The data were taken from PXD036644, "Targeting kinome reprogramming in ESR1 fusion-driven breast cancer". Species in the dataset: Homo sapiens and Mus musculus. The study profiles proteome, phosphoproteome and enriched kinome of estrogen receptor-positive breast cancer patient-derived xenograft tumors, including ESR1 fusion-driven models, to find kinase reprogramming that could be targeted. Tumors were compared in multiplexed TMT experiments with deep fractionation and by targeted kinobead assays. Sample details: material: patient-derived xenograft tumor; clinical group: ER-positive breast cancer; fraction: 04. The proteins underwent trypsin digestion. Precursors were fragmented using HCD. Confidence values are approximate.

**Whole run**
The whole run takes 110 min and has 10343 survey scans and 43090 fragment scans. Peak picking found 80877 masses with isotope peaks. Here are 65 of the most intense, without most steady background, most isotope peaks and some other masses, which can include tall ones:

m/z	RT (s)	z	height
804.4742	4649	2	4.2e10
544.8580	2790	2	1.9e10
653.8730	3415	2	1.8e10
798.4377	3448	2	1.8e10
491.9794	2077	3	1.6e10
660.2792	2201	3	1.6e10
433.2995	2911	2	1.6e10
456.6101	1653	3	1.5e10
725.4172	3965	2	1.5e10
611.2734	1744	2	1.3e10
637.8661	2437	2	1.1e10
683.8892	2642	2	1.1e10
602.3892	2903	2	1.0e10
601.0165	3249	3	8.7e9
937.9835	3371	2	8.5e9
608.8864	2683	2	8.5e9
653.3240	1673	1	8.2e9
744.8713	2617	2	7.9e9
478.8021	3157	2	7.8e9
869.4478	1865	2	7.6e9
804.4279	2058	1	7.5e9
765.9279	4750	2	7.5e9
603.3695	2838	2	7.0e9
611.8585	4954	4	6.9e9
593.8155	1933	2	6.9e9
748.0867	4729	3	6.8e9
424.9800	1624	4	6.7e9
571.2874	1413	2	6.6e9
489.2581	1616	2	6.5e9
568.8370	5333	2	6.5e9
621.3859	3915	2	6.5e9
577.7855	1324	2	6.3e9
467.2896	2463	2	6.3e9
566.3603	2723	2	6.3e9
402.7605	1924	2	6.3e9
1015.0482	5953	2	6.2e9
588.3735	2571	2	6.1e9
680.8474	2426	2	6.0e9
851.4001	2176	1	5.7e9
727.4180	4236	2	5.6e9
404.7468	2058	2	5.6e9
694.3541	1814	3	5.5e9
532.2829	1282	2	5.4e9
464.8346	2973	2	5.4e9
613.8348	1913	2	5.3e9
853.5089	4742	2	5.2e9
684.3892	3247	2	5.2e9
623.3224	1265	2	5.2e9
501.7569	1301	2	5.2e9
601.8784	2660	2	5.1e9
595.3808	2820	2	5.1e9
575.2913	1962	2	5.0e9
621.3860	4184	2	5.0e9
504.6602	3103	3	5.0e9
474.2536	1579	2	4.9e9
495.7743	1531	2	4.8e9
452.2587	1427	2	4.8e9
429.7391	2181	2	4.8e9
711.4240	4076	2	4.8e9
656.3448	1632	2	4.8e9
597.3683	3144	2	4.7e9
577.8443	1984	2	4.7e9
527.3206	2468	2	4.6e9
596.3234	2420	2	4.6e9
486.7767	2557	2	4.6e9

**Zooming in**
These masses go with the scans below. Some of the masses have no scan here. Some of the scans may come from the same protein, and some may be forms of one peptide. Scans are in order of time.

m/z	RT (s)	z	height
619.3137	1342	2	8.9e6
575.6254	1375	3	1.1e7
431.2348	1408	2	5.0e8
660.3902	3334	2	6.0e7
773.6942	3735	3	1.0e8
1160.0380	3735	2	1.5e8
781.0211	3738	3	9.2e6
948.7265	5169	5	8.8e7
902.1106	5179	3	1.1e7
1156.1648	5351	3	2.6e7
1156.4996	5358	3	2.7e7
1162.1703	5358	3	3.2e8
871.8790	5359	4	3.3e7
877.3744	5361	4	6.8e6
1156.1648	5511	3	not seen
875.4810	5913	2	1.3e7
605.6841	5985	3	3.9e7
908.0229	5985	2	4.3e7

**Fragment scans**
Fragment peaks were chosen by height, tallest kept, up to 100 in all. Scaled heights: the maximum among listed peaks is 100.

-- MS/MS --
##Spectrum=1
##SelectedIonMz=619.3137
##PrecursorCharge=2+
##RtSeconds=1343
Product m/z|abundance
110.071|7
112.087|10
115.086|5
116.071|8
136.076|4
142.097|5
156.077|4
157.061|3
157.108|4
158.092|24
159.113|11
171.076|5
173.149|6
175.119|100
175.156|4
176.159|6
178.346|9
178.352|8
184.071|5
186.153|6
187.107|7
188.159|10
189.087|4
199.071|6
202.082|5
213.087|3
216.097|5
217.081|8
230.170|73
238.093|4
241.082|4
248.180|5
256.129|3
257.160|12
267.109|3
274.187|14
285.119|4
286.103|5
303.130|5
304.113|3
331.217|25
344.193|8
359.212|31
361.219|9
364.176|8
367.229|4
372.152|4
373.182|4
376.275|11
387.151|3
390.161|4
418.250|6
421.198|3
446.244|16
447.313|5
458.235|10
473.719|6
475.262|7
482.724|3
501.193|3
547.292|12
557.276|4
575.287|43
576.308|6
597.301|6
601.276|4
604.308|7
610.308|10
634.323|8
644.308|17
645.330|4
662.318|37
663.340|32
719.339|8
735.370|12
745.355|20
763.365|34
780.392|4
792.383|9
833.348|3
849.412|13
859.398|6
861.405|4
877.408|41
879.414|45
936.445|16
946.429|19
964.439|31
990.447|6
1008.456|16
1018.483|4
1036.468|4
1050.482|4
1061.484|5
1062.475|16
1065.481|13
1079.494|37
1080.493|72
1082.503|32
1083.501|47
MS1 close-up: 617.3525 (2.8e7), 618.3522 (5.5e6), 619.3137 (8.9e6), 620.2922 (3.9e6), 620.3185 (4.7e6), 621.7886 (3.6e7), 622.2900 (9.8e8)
Proposed peptide: [+229.1629]-ESESTNSVR - very high, 99%
Source protein: Transient receptor potential cation channel subfamily M member 7 (TRPM7, Q96QT4, Homo sapiens)
Annotated peaks:
| m/z | ion |
|---|---|
| 175.119 | y(1) |
| 230.170 | cleaved tag |
| 879.414 | y(8) |
| 575.287 | b(3) |
| 877.408 | b(6) |
| 662.318 | b(4) |
| 763.365 | b(5) |
| 663.340 | y(6) |
| 964.439 | b(7) |
| 359.212 | b(1) |
| 331.217 | a(1) |
| 158.092 | y(1)-17 |
| 745.355 | b(5)-18 |
| 946.429 | b(7)-18 |
| 644.308 | b(4)-18 |
| 936.445 | a(7) |
| 446.244 | b(2) |
| 274.187 | y(2) |
| 849.412 | a(6) |
| 257.160 | y(2)-17 |
| 735.370 | a(5) |
| 547.292 | a(3) |
| 159.113 | internal SV-28 |
| 610.308 | p-18(2+) |
| 458.235 | y(4)-17 |
| 112.087 | R-17 immonium |
| 792.383 | y(7) |
| 361.219 | y(3) |
| 634.323 | a(4) |
| 344.193 | y(3)-17 |
| 217.081 | internal SE |
| 187.107 | internal SV |
| 475.262 | y(4) |
| 418.250 | a(2) |
| 859.398 | b(6)-18 |
| 199.071 | internal SE-18 |
| 576.308 | y(5) |
| 202.082 | internal NS |
| 171.076 | internal ST-18 |
| 286.103 | internal SES-18 |
| 216.097 | internal TN |
| 184.071 | internal NS-18 |
| 303.130 | internal STN |
| 189.087 | internal ST |
| 861.405 | y(8)-18 |
| 285.119 | internal STN-18 |
| 390.161 | internal STNS |
| 157.108 | y(1)-18 |
| 645.330 | y(6)-18 |
| 557.276 | b(3)-18 |
| 304.113 | internal SES |

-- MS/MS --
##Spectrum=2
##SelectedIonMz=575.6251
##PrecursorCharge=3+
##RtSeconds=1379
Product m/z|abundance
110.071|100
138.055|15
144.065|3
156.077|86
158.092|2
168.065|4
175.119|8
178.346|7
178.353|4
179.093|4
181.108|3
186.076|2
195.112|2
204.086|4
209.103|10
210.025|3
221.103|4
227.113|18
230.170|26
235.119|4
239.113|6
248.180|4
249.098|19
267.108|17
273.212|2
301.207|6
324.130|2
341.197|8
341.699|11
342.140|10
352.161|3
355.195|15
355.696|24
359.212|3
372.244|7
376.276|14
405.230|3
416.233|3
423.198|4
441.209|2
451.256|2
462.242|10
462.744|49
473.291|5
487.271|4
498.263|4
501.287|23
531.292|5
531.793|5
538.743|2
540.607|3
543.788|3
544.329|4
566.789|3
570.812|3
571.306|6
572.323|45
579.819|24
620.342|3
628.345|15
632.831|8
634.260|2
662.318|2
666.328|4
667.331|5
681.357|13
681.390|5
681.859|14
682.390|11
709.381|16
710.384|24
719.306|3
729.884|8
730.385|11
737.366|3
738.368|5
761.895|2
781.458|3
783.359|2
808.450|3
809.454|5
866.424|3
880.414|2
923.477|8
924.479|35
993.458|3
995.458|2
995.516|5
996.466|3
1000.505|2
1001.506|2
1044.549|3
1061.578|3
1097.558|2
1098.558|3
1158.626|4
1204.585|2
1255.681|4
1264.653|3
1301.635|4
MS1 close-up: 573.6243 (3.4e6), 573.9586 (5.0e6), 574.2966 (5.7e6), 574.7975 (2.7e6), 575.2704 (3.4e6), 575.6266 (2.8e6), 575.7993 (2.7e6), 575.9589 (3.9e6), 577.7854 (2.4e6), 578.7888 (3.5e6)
Proposed peptide: unknown

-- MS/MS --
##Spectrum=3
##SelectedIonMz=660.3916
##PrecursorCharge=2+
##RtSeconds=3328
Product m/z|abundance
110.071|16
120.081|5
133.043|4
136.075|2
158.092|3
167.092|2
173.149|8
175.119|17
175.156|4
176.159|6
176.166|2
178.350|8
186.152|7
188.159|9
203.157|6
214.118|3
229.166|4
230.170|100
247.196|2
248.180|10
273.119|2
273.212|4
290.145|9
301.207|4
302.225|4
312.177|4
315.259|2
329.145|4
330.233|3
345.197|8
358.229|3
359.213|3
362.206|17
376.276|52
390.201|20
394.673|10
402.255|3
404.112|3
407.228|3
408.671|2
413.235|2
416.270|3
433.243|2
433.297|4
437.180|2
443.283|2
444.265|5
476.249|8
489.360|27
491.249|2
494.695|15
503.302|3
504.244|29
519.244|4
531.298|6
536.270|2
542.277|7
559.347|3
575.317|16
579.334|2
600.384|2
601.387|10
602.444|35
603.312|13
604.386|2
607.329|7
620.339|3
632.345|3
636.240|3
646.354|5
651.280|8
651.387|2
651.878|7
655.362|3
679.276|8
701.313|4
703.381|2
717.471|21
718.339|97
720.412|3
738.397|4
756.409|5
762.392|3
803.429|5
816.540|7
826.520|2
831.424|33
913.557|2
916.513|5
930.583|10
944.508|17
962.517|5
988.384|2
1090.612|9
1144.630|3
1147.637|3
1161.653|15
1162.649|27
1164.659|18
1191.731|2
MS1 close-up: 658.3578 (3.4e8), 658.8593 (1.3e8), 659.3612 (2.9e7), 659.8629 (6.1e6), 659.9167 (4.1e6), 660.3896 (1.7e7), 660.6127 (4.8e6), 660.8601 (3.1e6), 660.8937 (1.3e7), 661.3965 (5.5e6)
Proposed peptide: [+229.1629]-C[+57.0215]NVDLLK[+229.1629] - very high, 99%
Source protein: CCR4-NOT transcription complex subunit 7 (CNOT7, Q9UIV1, Homo sapiens) (or a close relative)
Annotated peaks:
| m/z | ion |
|---|---|
| 230.170 | cleaved tag |
| 718.339 | b(4) |
| 376.276 | y(1) |
| 602.444 | y(3) |
| 831.424 | b(5) |
| 504.244 | b(2) |
| 489.360 | y(2) |
| 717.471 | y(4) |
| 390.201 | b(1) |
| 362.206 | a(1) |
| 944.508 | b(6) |
| 575.317 | a(3) |
| 603.312 | b(3) |
| 930.583 | y(6) |
| 476.249 | a(2) |
| 651.878 | p-17(2+) |
| 816.540 | y(5) |
| 916.513 | a(6) |
| 803.429 | a(5) |
| 329.145 | internal NVD |
| 133.043 | C(cam) immonium |
| 701.313 | b(4)-17 |
| 214.118 | internal NV |
| 651.387 | p-18(2+) |
| 913.557 | y(6)-17 |

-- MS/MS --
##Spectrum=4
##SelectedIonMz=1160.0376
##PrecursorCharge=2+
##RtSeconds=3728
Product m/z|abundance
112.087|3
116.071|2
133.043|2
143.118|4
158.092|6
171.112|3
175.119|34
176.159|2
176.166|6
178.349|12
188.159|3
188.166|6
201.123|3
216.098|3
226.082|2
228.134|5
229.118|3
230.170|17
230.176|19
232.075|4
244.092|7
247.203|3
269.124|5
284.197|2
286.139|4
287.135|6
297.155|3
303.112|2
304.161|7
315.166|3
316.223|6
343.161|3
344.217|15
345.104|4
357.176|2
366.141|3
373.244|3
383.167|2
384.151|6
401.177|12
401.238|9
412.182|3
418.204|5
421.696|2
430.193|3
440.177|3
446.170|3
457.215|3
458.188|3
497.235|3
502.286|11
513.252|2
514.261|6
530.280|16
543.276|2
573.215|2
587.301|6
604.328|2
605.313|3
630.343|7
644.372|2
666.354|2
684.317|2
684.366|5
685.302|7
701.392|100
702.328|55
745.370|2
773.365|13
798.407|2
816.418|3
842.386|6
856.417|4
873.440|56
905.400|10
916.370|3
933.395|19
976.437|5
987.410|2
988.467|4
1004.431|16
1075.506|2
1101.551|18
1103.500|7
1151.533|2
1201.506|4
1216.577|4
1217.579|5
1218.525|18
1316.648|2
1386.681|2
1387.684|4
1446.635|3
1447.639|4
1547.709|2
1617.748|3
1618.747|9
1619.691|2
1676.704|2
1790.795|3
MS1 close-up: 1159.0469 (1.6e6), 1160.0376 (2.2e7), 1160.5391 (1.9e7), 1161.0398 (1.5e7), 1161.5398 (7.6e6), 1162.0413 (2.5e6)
Proposed peptide: [+229.1629]-NGEGDAC[+57.0215]AVDIDGDGILNER - very high, 99%
Source protein: Thrombospondin-1 (Thbs1, P35441, Mus musculus)
Annotated peaks:
| m/z | ion |
|---|---|
| 701.392 | y(6) |
| 873.440 | y(8) |
| 702.328 | b(5) |
| 175.119 | y(1) |
| 933.395 | b(7) |
| 1101.551 | y(10) |
| 1218.525 | b(10) |
| 230.170 | cleaved tag |
| 530.280 | b(3) |
| 1004.431 | b(8) |
| 344.217 | b(1) |
| 773.365 | b(6) |
| 401.177 | y(3)-17 |
| 502.286 | a(3) |
| 905.400 | a(7) |
| 401.238 | b(2) |
| 1103.500 | b(9) |
| 685.302 | b(5)-17 |
| 304.161 | y(2) |
| 244.092 | internal NE |
| 158.092 | y(1)-17 |
| 514.261 | y(4)-17 |
| 587.301 | b(4) |
| 287.135 | y(2)-17 |
| 418.204 | y(3) |
| 976.437 | a(8) |
| 1217.579 | y(11)+i |
| 228.134 | internal LN |
| 684.366 | y(6)-17 |
| 1447.639 | b(12)+i |
| 345.104 | internal DGDG |
| 988.467 | y(9) |
| 1201.506 | b(10)-17 |
| 232.075 | internal AC[+57.0215] |
| 286.139 | internal AVD |
| 1216.577 | y(11) |
| 856.417 | y(8)-17 |
| 143.118 | internal AV-28 |
| 1446.635 | b(12) |
| 201.123 | internal DI-28 |
| 1617.748 | y(15) |
| 171.112 | internal AV |
| 446.170 | internal C[+57.0215]AVD |
| 816.418 | y(7) |
| 343.161 | internal GDGI |
| 916.370 | b(7)-17 |
| 373.244 | a(2) |
| 216.098 | internal NE-28 |
| 112.087 | R-17 immonium |
| 229.118 | internal DI |
| 303.112 | internal AC[+57.0215]A |
| 357.176 | internal LNE |
| 1151.533 | p-17(2+) |
| 1075.506 | a(9) |
| 987.410 | b(8)-17 |
| 644.372 | y(5) |
| 284.197 | internal GIL |
| 226.082 | internal NE-18 |
| 745.370 | a(6) |
| 684.317 | b(5)-18 |
| 1386.681 | y(13) |
| 513.252 | b(3)-17 |
| 133.043 | C(cam) immonium |
| 798.407 | y(7)-18 |

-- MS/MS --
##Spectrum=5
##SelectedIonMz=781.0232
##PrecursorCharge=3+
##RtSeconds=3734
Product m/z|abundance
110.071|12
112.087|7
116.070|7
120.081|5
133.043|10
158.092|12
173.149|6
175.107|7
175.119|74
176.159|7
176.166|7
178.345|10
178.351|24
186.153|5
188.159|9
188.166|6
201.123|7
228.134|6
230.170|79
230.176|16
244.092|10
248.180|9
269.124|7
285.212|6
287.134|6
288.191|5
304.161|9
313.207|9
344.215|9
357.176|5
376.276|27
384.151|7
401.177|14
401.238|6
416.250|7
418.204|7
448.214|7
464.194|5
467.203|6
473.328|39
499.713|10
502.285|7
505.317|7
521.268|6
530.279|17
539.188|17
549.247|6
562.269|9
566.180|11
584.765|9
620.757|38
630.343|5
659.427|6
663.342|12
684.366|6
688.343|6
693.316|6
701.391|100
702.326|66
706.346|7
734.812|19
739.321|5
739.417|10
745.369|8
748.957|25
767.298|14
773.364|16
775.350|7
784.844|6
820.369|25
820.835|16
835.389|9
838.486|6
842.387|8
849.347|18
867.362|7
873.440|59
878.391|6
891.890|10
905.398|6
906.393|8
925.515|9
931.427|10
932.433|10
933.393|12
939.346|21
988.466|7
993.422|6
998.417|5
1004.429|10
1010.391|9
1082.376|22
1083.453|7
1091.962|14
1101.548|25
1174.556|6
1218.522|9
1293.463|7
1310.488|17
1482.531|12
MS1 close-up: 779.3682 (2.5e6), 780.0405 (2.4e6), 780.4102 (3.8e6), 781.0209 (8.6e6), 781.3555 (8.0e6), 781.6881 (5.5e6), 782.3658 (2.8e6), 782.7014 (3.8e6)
Against scan 4, the neutral mass is about 21.99 Da heavier. Recurring here: scan 4's b(8), y(1), y(2), y(3), y(6), y(8), y(9) and y(10).
Proposed peptide: [+229.1629]-NGEGDAC[+57.0215]AVDIDGDGILNER with a sodium ion in place of a proton (+21.982 Da); the site is not settled - high, 90%
Source protein: Thrombospondin-1 (Thbs1, P35441, Mus musculus)
Annotated peaks:
| m/z | ion |
|---|---|
| 701.391 | y(6) |
| 230.170 | cleaved tag |
| 175.119 | y(1) |
| 702.326 | b(5) |
| 873.440 | y(8) |
| 1101.548 | y(10) |
| 820.369 | y(15)(2+) |
| 530.279 | b(3) |
| 773.364 | b(6) |
| 401.177 | y(3)-17 |
| 158.092 | y(1)-17 |
| 933.393 | b(7) |
| 244.092 | internal GEG |
| 133.043 | C(cam) immonium |
| 1004.429 | b(8) |
| 304.161 | y(2) |
| 344.215 | b(1) |
| 906.393 | y(17)(2+) |
| 745.369 | a(6) |
| 988.466 | y(9) |
| 418.204 | y(3) |
| 502.285 | a(3) |
| 775.350 | p-17(3+) |
| 112.087 | R-17 immonium |
| 401.238 | b(2) |
| 287.134 | y(2)-17 |
| 905.398 | a(7) |
| 684.366 | y(6)-17 |
| 784.844 | y(14)(2+) |
| 357.176 | internal LNE |

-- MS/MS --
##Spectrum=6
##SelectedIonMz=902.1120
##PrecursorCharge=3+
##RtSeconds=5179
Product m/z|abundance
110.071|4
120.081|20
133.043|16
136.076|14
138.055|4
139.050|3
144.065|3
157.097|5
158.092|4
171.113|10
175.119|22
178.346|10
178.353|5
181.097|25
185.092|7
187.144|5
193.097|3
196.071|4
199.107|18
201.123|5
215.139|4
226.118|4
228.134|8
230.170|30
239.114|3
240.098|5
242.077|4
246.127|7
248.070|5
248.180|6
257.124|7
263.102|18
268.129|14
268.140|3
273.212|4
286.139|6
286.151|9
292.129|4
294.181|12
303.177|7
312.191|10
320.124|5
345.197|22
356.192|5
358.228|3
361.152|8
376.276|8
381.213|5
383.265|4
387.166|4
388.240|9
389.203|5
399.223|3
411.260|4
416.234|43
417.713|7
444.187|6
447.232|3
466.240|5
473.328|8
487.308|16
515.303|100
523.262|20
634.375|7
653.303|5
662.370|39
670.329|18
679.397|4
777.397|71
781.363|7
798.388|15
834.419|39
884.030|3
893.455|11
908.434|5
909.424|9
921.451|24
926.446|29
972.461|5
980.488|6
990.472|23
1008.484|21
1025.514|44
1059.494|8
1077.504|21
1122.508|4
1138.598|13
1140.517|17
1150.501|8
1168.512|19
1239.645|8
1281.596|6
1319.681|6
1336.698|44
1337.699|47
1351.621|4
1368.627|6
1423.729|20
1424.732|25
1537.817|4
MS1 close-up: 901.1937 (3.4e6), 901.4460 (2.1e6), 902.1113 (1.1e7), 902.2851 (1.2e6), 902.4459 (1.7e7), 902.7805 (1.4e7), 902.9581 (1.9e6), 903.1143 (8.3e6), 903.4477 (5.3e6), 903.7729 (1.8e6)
Proposed peptide: [+229.1629]-DAVFDGSSC[+57.0215]ISPTIVQQFGYQR - very high, 99%
Source protein: RAF proto-oncogene serine/threonine-protein kinase (RAF1, P04049, Homo sapiens)
Annotated peaks:
| m/z | ion |
|---|---|
| 515.303 | b(3) |
| 777.397 | b(5) |
| 1337.699 | y(11)+i |
| 1025.514 | y(8) |
| 1336.698 | y(11) |
| 416.234 | b(2) |
| 662.370 | b(4) |
| 834.419 | b(6) |
| 230.170 | cleaved tag |
| 926.446 | y(7) |
| 1424.732 | y(12)+i |
| 181.097 | internal PT-18 |
| 921.451 | b(7) |
| 990.472 | b(8)-18 |
| 345.197 | b(1) |
| 175.119 | y(1) |
| 1008.484 | b(8) |
| 523.262 | y(4) |
| 120.081 | F immonium |
| 1423.729 | y(12) |
| 1168.512 | b(9) |
| 670.329 | y(5) |
| 199.107 | internal PT |
| 263.102 | internal FD |
| 1140.517 | a(9) |
| 487.308 | a(3) |
| 133.043 | C(cam) immonium |
| 798.388 | y(6) |
| 268.129 | internal SPT-18 |
| 136.076 | Y immonium |
| 1138.598 | y(9) |
| 294.181 | internal PTI-18 |
| 893.455 | a(7) |
| 171.113 | internal AV |
| 312.191 | internal PTI |
| 286.151 | y(2)-17 |
| 388.240 | a(2) |
| 909.424 | y(7)-17 |
| 1239.645 | y(10) |
| 228.134 | internal VQ |
| 361.152 | internal SC[+57.0215]I |
| 1150.501 | b(9)-18 |
| 634.375 | a(4) |
| 303.177 | y(2) |
| 781.363 | y(6)-17 |
| 257.124 | internal QQ |
| 185.092 | internal SP |
| 286.139 | internal SPT |
| 1319.681 | y(11)-17 |
| 1281.596 | b(10) |
| 1368.627 | b(11) |
| 980.488 | a(8) |
| 356.192 | internal VQQ |
| 201.123 | internal IS |
| 157.097 | internal SP-28 |
| 248.070 | internal SC[+57.0215] |
| 466.240 | y(3) |
| 320.124 | internal FDG |
| 653.303 | y(5)-17 |
| 187.144 | internal TI-28 |
| 411.260 | internal PTIV |
| 158.092 | y(1)-17 |
| 215.139 | internal TI |
| 292.129 | internal YQ |
| 399.223 | internal ISPT |

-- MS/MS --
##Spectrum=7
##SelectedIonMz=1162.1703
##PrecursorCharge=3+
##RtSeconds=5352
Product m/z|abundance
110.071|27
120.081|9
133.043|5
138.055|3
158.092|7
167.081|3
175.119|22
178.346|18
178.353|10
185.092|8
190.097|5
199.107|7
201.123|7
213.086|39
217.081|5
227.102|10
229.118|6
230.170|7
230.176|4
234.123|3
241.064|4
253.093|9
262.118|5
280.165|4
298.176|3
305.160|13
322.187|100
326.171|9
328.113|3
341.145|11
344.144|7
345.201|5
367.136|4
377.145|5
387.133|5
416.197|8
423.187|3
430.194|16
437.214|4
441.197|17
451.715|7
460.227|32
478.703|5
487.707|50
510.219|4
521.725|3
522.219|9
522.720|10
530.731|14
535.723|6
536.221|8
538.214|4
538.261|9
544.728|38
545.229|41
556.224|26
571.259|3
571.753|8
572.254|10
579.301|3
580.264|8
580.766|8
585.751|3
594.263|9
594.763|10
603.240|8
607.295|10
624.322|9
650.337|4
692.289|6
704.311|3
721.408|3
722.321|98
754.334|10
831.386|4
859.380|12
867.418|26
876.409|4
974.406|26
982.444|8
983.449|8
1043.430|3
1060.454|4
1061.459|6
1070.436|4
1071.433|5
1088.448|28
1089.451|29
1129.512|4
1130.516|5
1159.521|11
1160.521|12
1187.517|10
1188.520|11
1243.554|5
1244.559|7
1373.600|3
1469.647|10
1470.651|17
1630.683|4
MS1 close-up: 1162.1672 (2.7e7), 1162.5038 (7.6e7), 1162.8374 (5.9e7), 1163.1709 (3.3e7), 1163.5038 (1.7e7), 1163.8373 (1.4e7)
Proposed peptide: [+229.1629]-DDFDHDNVPDIDDIC[+57.0215]PENFDISETDFR - very high, 99%
Source protein: Thrombospondin-1 (Thbs1, P35441, Mus musculus)
Annotated peaks:
| m/z | ion |
|---|---|
| 322.187 | y(2) |
| 722.321 | b(4) |
| 487.707 | b(6)(2+) |
| 545.229 | b(7)(2+)+i |
| 213.086 | internal PD |
| 544.728 | b(7)(2+) |
| 460.227 | b(2) |
| 1089.451 | b(7)+i |
| 1088.448 | b(7) |
| 110.071 | H immonium |
| 867.418 | y(7) |
| 974.406 | b(6) |
| 556.224 | internal PDIDD |
| 175.119 | y(1) |
| 441.197 | internal PDID |
| 1470.651 | y(12)+i |
| 430.194 | b(5)(2+) |
| 305.160 | y(2)-17 |
| 859.380 | b(5) |
| 1160.521 | a(8)+i |
| 1188.520 | b(8)+i |
| 341.145 | internal PEN |
| 1159.521 | a(8) |
| 607.295 | b(3) |
| 1469.647 | y(12) |
| 754.334 | y(6) |
| 594.763 | b(8)(2+)+i |
| 1187.517 | b(8) |
| 227.102 | internal PE |
| 253.093 | internal DH |
| 120.081 | F immonium |
| 594.263 | b(8)(2+) |
| 326.171 | internal PDI |
| 538.261 | y(4) |
| 185.092 | internal PD-28 |
| 983.449 | y(8)+i |
| 536.221 | b(7)-17(2+) |
| 603.240 | internal PENFD |
| 982.444 | y(8) |
| 201.123 | internal IS |
| 158.092 | y(1)-17 |
| 344.144 | internal DID |
| 199.107 | internal PE-28 |
| 1244.559 | y(10)+i |
| 230.170 | cleaved tag |
| 535.723 | b(7)-18(2+) |
| 229.118 | internal DI |
| 1061.459 | a(7)+i |
| 345.201 | b(1) |
| 387.133 | internal C[+57.0215]PE |
| 1243.554 | y(10) |
| 1130.516 | y(9)+i |
| 377.145 | internal NFD |
| 262.118 | internal NF |
| 217.081 | internal SE |
| 133.043 | C(cam) immonium |
| 1071.433 | b(7)-17 |
| 478.703 | b(6)-18(2+) |
| 1070.436 | b(7)-18 |
| 1060.454 | a(7) |
| 831.386 | a(5) |
| 1129.512 | y(9) |
| 367.136 | internal HDN |
| 437.214 | y(3) |
| 579.301 | a(3) |
| 1373.600 | y(23)-17(2+) |
| 585.751 | b(8)-17(2+) |
| 704.311 | b(4)-18 |
| 234.123 | internal NF-28 |

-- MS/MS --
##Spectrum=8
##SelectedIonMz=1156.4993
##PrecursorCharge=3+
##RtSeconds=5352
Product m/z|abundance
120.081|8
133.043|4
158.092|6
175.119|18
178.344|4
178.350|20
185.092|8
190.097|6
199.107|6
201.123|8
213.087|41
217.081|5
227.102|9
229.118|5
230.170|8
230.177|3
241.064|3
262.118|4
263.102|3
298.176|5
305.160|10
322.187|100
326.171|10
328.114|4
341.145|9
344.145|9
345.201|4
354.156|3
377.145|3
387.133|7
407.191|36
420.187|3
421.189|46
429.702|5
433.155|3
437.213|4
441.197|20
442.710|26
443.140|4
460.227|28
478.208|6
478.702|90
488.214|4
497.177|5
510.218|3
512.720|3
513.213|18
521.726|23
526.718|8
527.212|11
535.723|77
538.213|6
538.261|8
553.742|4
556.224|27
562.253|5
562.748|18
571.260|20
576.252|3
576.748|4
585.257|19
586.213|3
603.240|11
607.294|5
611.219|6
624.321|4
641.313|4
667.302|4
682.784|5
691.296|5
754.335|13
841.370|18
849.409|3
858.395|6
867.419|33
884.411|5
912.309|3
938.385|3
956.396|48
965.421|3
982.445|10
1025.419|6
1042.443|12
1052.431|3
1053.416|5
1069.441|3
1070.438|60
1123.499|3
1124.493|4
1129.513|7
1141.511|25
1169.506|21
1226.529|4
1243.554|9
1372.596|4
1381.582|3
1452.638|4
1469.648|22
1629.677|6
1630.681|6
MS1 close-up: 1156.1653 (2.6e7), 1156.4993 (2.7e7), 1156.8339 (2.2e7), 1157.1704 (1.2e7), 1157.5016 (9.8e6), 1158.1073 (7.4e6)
Proposed peptide: unidentified

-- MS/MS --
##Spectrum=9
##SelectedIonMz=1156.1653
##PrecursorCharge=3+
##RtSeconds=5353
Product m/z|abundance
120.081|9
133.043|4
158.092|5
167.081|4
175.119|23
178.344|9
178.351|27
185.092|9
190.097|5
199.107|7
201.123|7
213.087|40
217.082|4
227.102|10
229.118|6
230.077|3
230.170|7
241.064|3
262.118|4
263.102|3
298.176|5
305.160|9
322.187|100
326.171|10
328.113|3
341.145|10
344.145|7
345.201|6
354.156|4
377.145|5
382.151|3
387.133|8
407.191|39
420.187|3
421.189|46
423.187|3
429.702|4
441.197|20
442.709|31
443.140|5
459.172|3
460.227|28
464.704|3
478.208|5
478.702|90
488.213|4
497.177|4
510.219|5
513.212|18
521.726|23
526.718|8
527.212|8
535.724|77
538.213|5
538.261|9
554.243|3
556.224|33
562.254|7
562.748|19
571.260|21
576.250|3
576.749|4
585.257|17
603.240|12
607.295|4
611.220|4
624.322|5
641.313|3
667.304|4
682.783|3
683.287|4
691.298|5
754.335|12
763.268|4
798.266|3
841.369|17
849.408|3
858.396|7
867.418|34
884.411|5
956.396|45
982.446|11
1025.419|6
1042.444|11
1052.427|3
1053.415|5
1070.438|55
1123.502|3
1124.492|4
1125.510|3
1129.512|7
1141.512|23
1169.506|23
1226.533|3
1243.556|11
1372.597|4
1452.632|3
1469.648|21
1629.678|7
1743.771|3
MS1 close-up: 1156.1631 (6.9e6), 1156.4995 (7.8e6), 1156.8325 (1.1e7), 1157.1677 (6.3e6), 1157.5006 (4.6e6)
Relative to scan 7, the neutral mass is about 18.02 Da lighter. The peaks in common include that scan's y(2), y(4), y(6), y(7), y(8), y(9), y(10) and y(12). Shifted by that mass, divided by the ion's charge: that scan's b(5) to 841.369, b(5)(2+) to 421.189, b(6) to 956.396, b(6)(2+) to 478.702, b(7) to 1070.438.
Proposed peptide: [+229.1629]-DDFD[-18.0106]HDNVPDIDDIC[+57.0215]PENFDISETDFR - high, 85% / another sequence or form - very low, 15%
Source protein: Thrombospondin-1 (Thbs1, P35441, Mus musculus)
Annotated peaks:
| m/z | ion |
|---|---|
| 322.187 | y(2) |
| 478.702 | b(6)(2+) |
| 535.724 | b(7)(2+) |
| 1070.438 | b(7) |
| 421.189 | b(5)(2+) |
| 956.396 | b(6) |
| 213.087 | internal PD |
| 867.418 | y(7) |
| 556.224 | internal PDIDD |
| 460.227 | b(2) |
| 1141.512 | a(8) |
| 1169.506 | b(8) |
| 175.119 | y(1) |
| 1469.648 | y(12) |
| 441.197 | internal PDID |
| 585.257 | b(8)(2+) |
| 841.369 | b(5) |
| 754.335 | y(6) |
| 603.240 | internal PENFD |
| 1243.556 | y(10) |
| 1042.444 | a(7) |
| 982.446 | y(8) |
| 227.102 | internal PE |
| 326.171 | internal PDI |
| 341.145 | internal PEN |
| 120.081 | F immonium |
| 185.092 | internal PD-28 |
| 305.160 | y(2)-17 |
| 538.261 | y(4) |
| 526.718 | b(7)-18(2+) |
| 387.133 | internal C[+57.0215]PE |
| 527.212 | b(7)-17(2+) |
| 344.145 | internal DID |
| 201.123 | internal IS |
| 230.170 | cleaved tag |
| 199.107 | internal PE-28 |
| 1129.512 | y(9) |
| 1629.678 | y(13) |
| 229.118 | internal DI |
| 345.201 | b(1) |
| 691.298 | b(10)(2+) |
| 158.092 | y(1)-17 |
| 1053.415 | b(7)-17 |
| 377.145 | internal NFD |
| 262.118 | internal NF |
| 497.177 | internal DFD[-18.0106]H |
| 1372.597 | y(11) |
| 607.295 | b(3) |
| 683.287 | b(10)-17(2+)+i |
| 576.749 | b(8)-17(2+) |
| 133.043 | C(cam) immonium |
| 667.304 | y(5) |
| 217.082 | internal SE |
| 488.213 | internal PENF |
| 682.783 | b(10)-17(2+) |
| 420.187 | y(3)-17 |
| 263.102 | internal DF |
| 1226.533 | y(10)-17 |
| 1452.632 | y(12)-17 |
| 576.250 | b(8)-18(2+) |
| 1052.427 | b(7)-18 |
| 382.151 | internal FD[-18.0106]H |
| 849.408 | y(7)-18 |
| 230.077 | internal DN |
| 459.172 | internal DIDD |

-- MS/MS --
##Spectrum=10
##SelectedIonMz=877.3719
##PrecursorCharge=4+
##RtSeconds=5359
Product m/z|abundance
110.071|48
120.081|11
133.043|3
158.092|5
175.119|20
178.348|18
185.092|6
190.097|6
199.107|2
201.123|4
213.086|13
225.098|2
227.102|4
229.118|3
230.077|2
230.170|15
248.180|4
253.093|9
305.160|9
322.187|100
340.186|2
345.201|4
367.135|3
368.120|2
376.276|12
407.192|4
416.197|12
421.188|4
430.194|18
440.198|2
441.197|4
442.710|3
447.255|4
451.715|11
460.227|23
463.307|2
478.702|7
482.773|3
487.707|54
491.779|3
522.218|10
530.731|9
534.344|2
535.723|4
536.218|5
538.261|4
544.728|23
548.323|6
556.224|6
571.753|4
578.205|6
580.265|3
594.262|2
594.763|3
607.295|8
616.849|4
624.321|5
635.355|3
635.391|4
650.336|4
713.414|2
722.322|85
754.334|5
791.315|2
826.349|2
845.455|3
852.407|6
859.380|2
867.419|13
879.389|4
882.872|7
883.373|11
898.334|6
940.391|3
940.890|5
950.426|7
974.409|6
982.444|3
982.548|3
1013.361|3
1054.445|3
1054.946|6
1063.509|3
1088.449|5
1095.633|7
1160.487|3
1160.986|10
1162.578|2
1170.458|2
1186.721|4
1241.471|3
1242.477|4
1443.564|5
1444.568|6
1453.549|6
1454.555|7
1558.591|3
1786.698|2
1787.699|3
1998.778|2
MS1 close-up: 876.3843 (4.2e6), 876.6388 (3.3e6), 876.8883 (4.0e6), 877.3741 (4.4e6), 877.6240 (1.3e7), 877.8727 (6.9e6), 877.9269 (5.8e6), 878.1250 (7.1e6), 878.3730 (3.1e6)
Against scan 7, this peptide measures about 21.97 Da heavier. Recurring here: scan 7's b(7)(2+), b(8)(2+), y(1), y(2), y(4), y(6), y(7) and y(8).
Proposed peptide: [+229.1629]-DDFDHDNVPDIDDIC[+57.0215]PENFDISETDFR with a sodium ion in place of a proton (+21.982 Da) (unlocalised) - high, 90%
Source protein: Thrombospondin-1 (Thbs1, P35441, Mus musculus)
Annotated peaks:
| m/z | ion |
|---|---|
| 322.187 | y(2) |
| 722.322 | b(4) |
| 487.707 | b(6)(2+) |
| 110.071 | H immonium |
| 544.728 | b(7)(2+) |
| 460.227 | b(2) |
| 175.119 | y(1) |
| 430.194 | b(5)(2+) |
| 230.170 | cleaved tag |
| 867.419 | y(7) |
| 213.086 | internal PD |
| 883.373 | y(14)(2+)+i |
| 120.081 | F immonium |
| 253.093 | internal DH |
| 305.160 | y(2)-17 |
| 607.295 | b(3) |
| 882.872 | y(14)(2+) |
| 478.702 | b(6)-18(2+) |
| 556.224 | internal PDIDD |
| 974.409 | b(6) |
| 1054.946 | y(17)(2+)+i |
| 185.092 | internal PD-28 |
| 754.334 | y(6) |
| 940.890 | y(15)(2+)+i |
| 536.218 | b(7)-17(2+) |
| 158.092 | y(1)-17 |
| 1088.449 | b(7) |
| 538.261 | y(4) |
| 421.188 | b(5)-18(2+) |
| 345.201 | b(1) |
| 535.723 | b(7)-18(2+) |
| 441.197 | internal PDID |
| 201.123 | internal IS |
| 367.135 | internal HDN |
| 133.043 | C(cam) immonium |
| 1054.445 | y(17)(2+) |
| 940.391 | y(15)(2+) |
| 982.444 | y(8) |
| 1160.487 | y(19)(2+) |
| 229.118 | internal DI |
| 594.763 | b(8)(2+)+i |
| 859.380 | b(5) |
| 594.262 | b(8)(2+) |
| 230.077 | internal DN |
| 826.349 | y(13)(2+) |
| 368.120 | internal DHD |
| 225.098 | internal DH-28 |

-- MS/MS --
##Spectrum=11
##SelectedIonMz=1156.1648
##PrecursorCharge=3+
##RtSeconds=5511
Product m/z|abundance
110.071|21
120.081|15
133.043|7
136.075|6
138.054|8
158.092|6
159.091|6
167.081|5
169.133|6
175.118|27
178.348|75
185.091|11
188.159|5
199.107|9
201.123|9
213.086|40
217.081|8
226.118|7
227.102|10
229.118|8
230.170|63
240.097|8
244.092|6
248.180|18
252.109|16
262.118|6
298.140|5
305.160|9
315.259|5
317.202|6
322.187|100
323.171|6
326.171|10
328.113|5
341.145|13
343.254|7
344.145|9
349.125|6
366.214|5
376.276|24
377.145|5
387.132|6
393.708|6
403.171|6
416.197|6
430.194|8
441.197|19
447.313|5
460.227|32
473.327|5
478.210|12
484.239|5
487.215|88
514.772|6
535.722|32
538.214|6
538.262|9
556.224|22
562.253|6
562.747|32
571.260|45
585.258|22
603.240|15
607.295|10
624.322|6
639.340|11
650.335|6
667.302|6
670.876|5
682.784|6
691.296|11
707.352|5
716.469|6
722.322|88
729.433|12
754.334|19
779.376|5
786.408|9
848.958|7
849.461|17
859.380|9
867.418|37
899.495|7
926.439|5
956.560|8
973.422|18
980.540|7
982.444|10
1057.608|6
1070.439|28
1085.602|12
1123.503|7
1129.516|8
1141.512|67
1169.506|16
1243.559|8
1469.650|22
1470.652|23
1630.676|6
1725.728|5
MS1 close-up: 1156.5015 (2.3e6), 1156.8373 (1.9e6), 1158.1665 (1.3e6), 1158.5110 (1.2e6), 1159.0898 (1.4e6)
The same precursor as scan 9, but 3 min later. A modification may sit on another residue here, which would move the fragments between the two sites. Shared peaks include scan 9's y(4), y(5), y(6), y(7), y(8), y(9), y(10) and y(12).
Proposed peptide: [+229.1629]-DDFDHD[-18.0106]NVPDIDDIC[+57.0215]PENFDISETDFR - moderate, 75% / [+229.1629]-DDFDHND[-18.0106]VPDIDDIC[+57.0215]PENFDISETDFR - very low, 10%
Source protein: Thrombospondin-1 (Thbs1, P35441, Mus musculus), if the peptide is right
Annotated peaks (best match):
| m/z | ion |
|---|---|
| 322.187 | y(2) |
| 722.322 | b(4) |
| 1141.512 | a(8) |
| 230.170 | cleaved tag |
| 867.418 | y(7) |
| 460.227 | b(2) |
| 535.722 | b(7)(2+) |
| 1070.439 | b(7) |
| 175.118 | y(1) |
| 1470.652 | y(12)+i |
| 585.258 | b(8)(2+) |
| 1469.650 | y(12) |
| 556.224 | internal PDIDD |
| 110.071 | H immonium |
| 754.334 | y(6) |
| 441.197 | internal PDID |
| 1169.506 | b(8) |
| 120.081 | F immonium |
| 603.240 | internal PENFD |
| 341.145 | internal PEN |
| 691.296 | b(10)(2+) |
| 607.295 | b(3) |
| 982.444 | y(8) |
| 326.171 | internal PDI |
| 305.160 | y(2)-17 |
| 859.380 | b(5) |
| 538.262 | y(4) |
| 344.145 | internal DID |
| 430.194 | b(5)(2+) |
| 1129.516 | y(9) |
| 1243.559 | y(10) |
| 133.043 | C(cam) immonium |
| 158.092 | y(1)-17 |
| 317.202 | a(1) |
| 387.132 | internal C[+57.0215]PE |
| 682.784 | b(10)-17(2+) |
| 667.302 | y(5) |
| 349.125 | internal HD[-18.0106]N |
| 377.145 | internal NFD |
| 1725.728 | y(14)-17 |

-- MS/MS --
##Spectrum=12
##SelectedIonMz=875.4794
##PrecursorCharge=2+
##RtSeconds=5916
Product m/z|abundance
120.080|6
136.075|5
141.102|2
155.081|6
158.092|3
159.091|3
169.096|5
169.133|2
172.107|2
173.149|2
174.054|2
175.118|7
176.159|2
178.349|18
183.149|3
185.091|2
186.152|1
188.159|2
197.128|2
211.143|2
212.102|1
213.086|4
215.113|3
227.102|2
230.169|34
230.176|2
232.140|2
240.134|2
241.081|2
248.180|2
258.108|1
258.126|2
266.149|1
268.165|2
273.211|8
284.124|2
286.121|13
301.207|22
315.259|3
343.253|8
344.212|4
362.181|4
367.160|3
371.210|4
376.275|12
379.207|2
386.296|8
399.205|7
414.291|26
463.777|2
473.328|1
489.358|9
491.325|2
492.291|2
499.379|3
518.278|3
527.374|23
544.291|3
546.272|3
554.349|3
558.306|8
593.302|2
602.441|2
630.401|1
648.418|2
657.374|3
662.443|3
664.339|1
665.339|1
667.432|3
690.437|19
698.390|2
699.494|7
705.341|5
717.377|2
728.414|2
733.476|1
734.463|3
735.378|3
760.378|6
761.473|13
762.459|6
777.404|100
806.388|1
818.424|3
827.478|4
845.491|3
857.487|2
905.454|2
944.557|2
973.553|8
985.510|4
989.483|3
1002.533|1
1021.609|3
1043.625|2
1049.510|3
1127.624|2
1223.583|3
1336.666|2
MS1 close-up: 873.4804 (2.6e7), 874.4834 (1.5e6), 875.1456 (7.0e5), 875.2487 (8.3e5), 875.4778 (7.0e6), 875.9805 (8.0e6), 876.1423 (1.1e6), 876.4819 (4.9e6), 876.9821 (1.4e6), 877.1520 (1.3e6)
Proposed peptide: [+229.1629]-ALLYAPDPGMLFGR - very high, 99%
Source protein: U8 snoRNA-decapping enzyme (NUDT16, Q96DE0, Homo sapiens)
Annotated peaks:
| m/z | ion |
|---|---|
| 777.404 | y(7) |
| 230.169 | cleaved tag |
| 414.291 | b(2) |
| 527.374 | b(3) |
| 301.207 | b(1) |
| 690.437 | b(4) |
| 286.121 | internal PGM |
| 761.473 | b(5) |
| 273.211 | a(1) |
| 973.553 | b(7) |
| 386.296 | a(2) |
| 175.118 | y(1) |
| 399.205 | internal PGML |
| 155.081 | internal PG |
| 120.080 | F immonium |
| 760.378 | y(7)-17 |
| 136.075 | Y immonium |
| 169.096 | internal AP |
| 213.086 | internal PD |
| 362.181 | y(3)-17 |
| 546.272 | internal PGMLF |
| 662.443 | a(4) |
| 367.160 | internal PDPG |
| 158.092 | y(1)-17 |
| 499.379 | a(3) |
| 1223.583 | y(11) |
| 215.113 | y(2)-17 |
| 989.483 | y(9) |
| 379.207 | y(3) |
| 232.140 | y(2) |
| 141.102 | internal AP-28 |
| 185.091 | internal PD-28 |
| 1336.666 | y(12) |
| 492.291 | y(4) |
| 1127.624 | b(9) |
| 284.124 | internal APD |
| 733.476 | a(5) |

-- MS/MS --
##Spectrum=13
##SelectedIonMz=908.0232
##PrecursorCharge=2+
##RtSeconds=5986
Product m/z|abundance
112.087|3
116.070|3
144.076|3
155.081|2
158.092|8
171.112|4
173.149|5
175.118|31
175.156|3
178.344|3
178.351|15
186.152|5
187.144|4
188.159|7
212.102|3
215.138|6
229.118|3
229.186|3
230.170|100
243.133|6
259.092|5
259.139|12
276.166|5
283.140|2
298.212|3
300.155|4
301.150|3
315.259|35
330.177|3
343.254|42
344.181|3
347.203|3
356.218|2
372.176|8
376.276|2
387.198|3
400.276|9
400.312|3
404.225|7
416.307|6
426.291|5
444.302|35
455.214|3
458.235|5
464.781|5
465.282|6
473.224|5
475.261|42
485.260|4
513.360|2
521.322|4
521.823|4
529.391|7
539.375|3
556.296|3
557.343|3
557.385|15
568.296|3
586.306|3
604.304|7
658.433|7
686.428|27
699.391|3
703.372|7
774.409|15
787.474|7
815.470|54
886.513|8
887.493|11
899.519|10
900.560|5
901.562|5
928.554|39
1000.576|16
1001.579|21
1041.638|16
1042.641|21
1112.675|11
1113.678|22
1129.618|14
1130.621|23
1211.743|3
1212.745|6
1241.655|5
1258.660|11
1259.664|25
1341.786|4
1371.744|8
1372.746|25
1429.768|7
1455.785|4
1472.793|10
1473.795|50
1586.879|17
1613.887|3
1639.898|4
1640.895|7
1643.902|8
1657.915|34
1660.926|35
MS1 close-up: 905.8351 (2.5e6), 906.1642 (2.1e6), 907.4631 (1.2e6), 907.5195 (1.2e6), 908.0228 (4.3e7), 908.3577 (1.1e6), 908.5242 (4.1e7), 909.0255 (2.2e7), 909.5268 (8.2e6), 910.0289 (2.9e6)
Proposed peptide: [+229.1629]-LTLEELLAVEAGATR - very high, 99%
Source protein: U8 snoRNA-decapping enzyme (NUDT16, Q96DE0, Homo sapiens)
Annotated peaks:
| m/z | ion |
|---|---|
| 230.170 | cleaved tag |
| 815.470 | b(5) |
| 343.254 | b(1) |
| 475.261 | y(5) |
| 928.554 | b(6) |
| 315.259 | a(1) |
| 444.302 | b(2) |
| 175.118 | y(1) |
| 686.428 | b(4) |
| 1000.576 | y(10) |
| 1041.638 | b(7) |
| 557.385 | b(3) |
| 774.409 | y(8) |
| 1129.618 | y(11) |
| 259.139 | y(2)-17 |
| 887.493 | y(9) |
| 1258.660 | y(12) |
| 1112.675 | b(8) |
| 1472.793 | y(14) |
| 158.092 | y(1)-17 |
| 372.176 | internal LEE |
| 1371.744 | y(13) |
| 787.474 | a(5) |
| 529.391 | a(3) |
| 604.304 | y(6) |
| 404.225 | y(4) |
| 658.433 | a(4) |
| 703.372 | y(7) |
| 215.138 | internal TL |
| 243.133 | internal LE |
| 416.307 | a(2) |
| 276.166 | y(2) |
| 426.291 | b(2)-18 |
| 901.562 | a(6)+i |
| 458.235 | y(5)-17 |
| 473.224 | internal TLEE |
| 259.092 | internal EE |
| 900.560 | a(6) |
| 187.144 | internal TL-28 |
| 300.155 | internal AVE |
| 171.112 | internal AV |
| 485.260 | internal LEEL |
| 387.198 | y(4)-17 |
| 330.177 | y(3)-17 |
| 112.087 | R-17 immonium |
| 344.181 | internal TLE |
| 539.375 | b(3)-18 |
| 347.203 | y(3) |
| 1211.743 | b(9) |
| 229.118 | internal VE |
| 301.150 | internal AGAT |
| 298.212 | internal LLA |
| 356.218 | internal ELL |

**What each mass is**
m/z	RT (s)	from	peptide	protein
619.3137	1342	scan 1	[+229.1629]-ESESTNSVR	TRPM7
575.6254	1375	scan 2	not assigned	-
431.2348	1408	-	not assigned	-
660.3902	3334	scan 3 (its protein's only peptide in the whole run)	[+229.1629]-C[+57.0215]NVDLLK[+229.1629]	CNOT7 (or a close relative) (rests on one peptide)
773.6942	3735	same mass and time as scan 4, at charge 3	[+229.1629]-NGEGDAC[+57.0215]AVDIDGDGILNER	Thbs1
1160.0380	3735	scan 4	[+229.1629]-NGEGDAC[+57.0215]AVDIDGDGILNER	Thbs1
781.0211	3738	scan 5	[+229.1629]-NGEGDAC[+57.0215]AVDIDGDGILNER and a sodium ion in place of a proton (+21.982 Da), position not fixed by the fragments	Thbs1
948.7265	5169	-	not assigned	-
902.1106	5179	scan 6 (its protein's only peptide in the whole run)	[+229.1629]-DAVFDGSSC[+57.0215]ISPTIVQQFGYQR	RAF1 (rests on one peptide)
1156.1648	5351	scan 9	[+229.1629]-DDFD[-18.0106]HDNVPDIDDIC[+57.0215]PENFDISETDFR	Thbs1
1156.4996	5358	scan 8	not assigned	-
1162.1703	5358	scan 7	[+229.1629]-DDFDHDNVPDIDDIC[+57.0215]PENFDISETDFR	Thbs1
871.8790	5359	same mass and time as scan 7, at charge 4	[+229.1629]-DDFDHDNVPDIDDIC[+57.0215]PENFDISETDFR	Thbs1
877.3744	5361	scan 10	[+229.1629]-DDFDHDNVPDIDDIC[+57.0215]PENFDISETDFR with a sodium ion in place of a proton (+21.982 Da) (unlocalised)	Thbs1
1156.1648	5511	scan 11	[+229.1629]-DDFDHD[-18.0106]NVPDIDDIC[+57.0215]PENFDISETDFR (uncertain)	Thbs1, if the peptide is right
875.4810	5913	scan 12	[+229.1629]-ALLYAPDPGMLFGR	NUDT16
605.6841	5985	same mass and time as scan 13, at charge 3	[+229.1629]-LTLEELLAVEAGATR	NUDT16
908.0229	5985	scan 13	[+229.1629]-LTLEELLAVEAGATR	NUDT16

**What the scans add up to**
- Scans 4, 5, 7, 9 and 10: 2 peptides of Thrombospondin-1 (Thbs1, P35441, Mus musculus). These scans cover residues 791-810 and 932-958 of its 1170 residues. Scan 11 may belong here too.
- Scans 12 and 13: 2 peptides of U8 snoRNA-decapping enzyme (NUDT16, Q96DE0, Homo sapiens). These scans cover residues 25-38 and 115-129 of its 195 residues.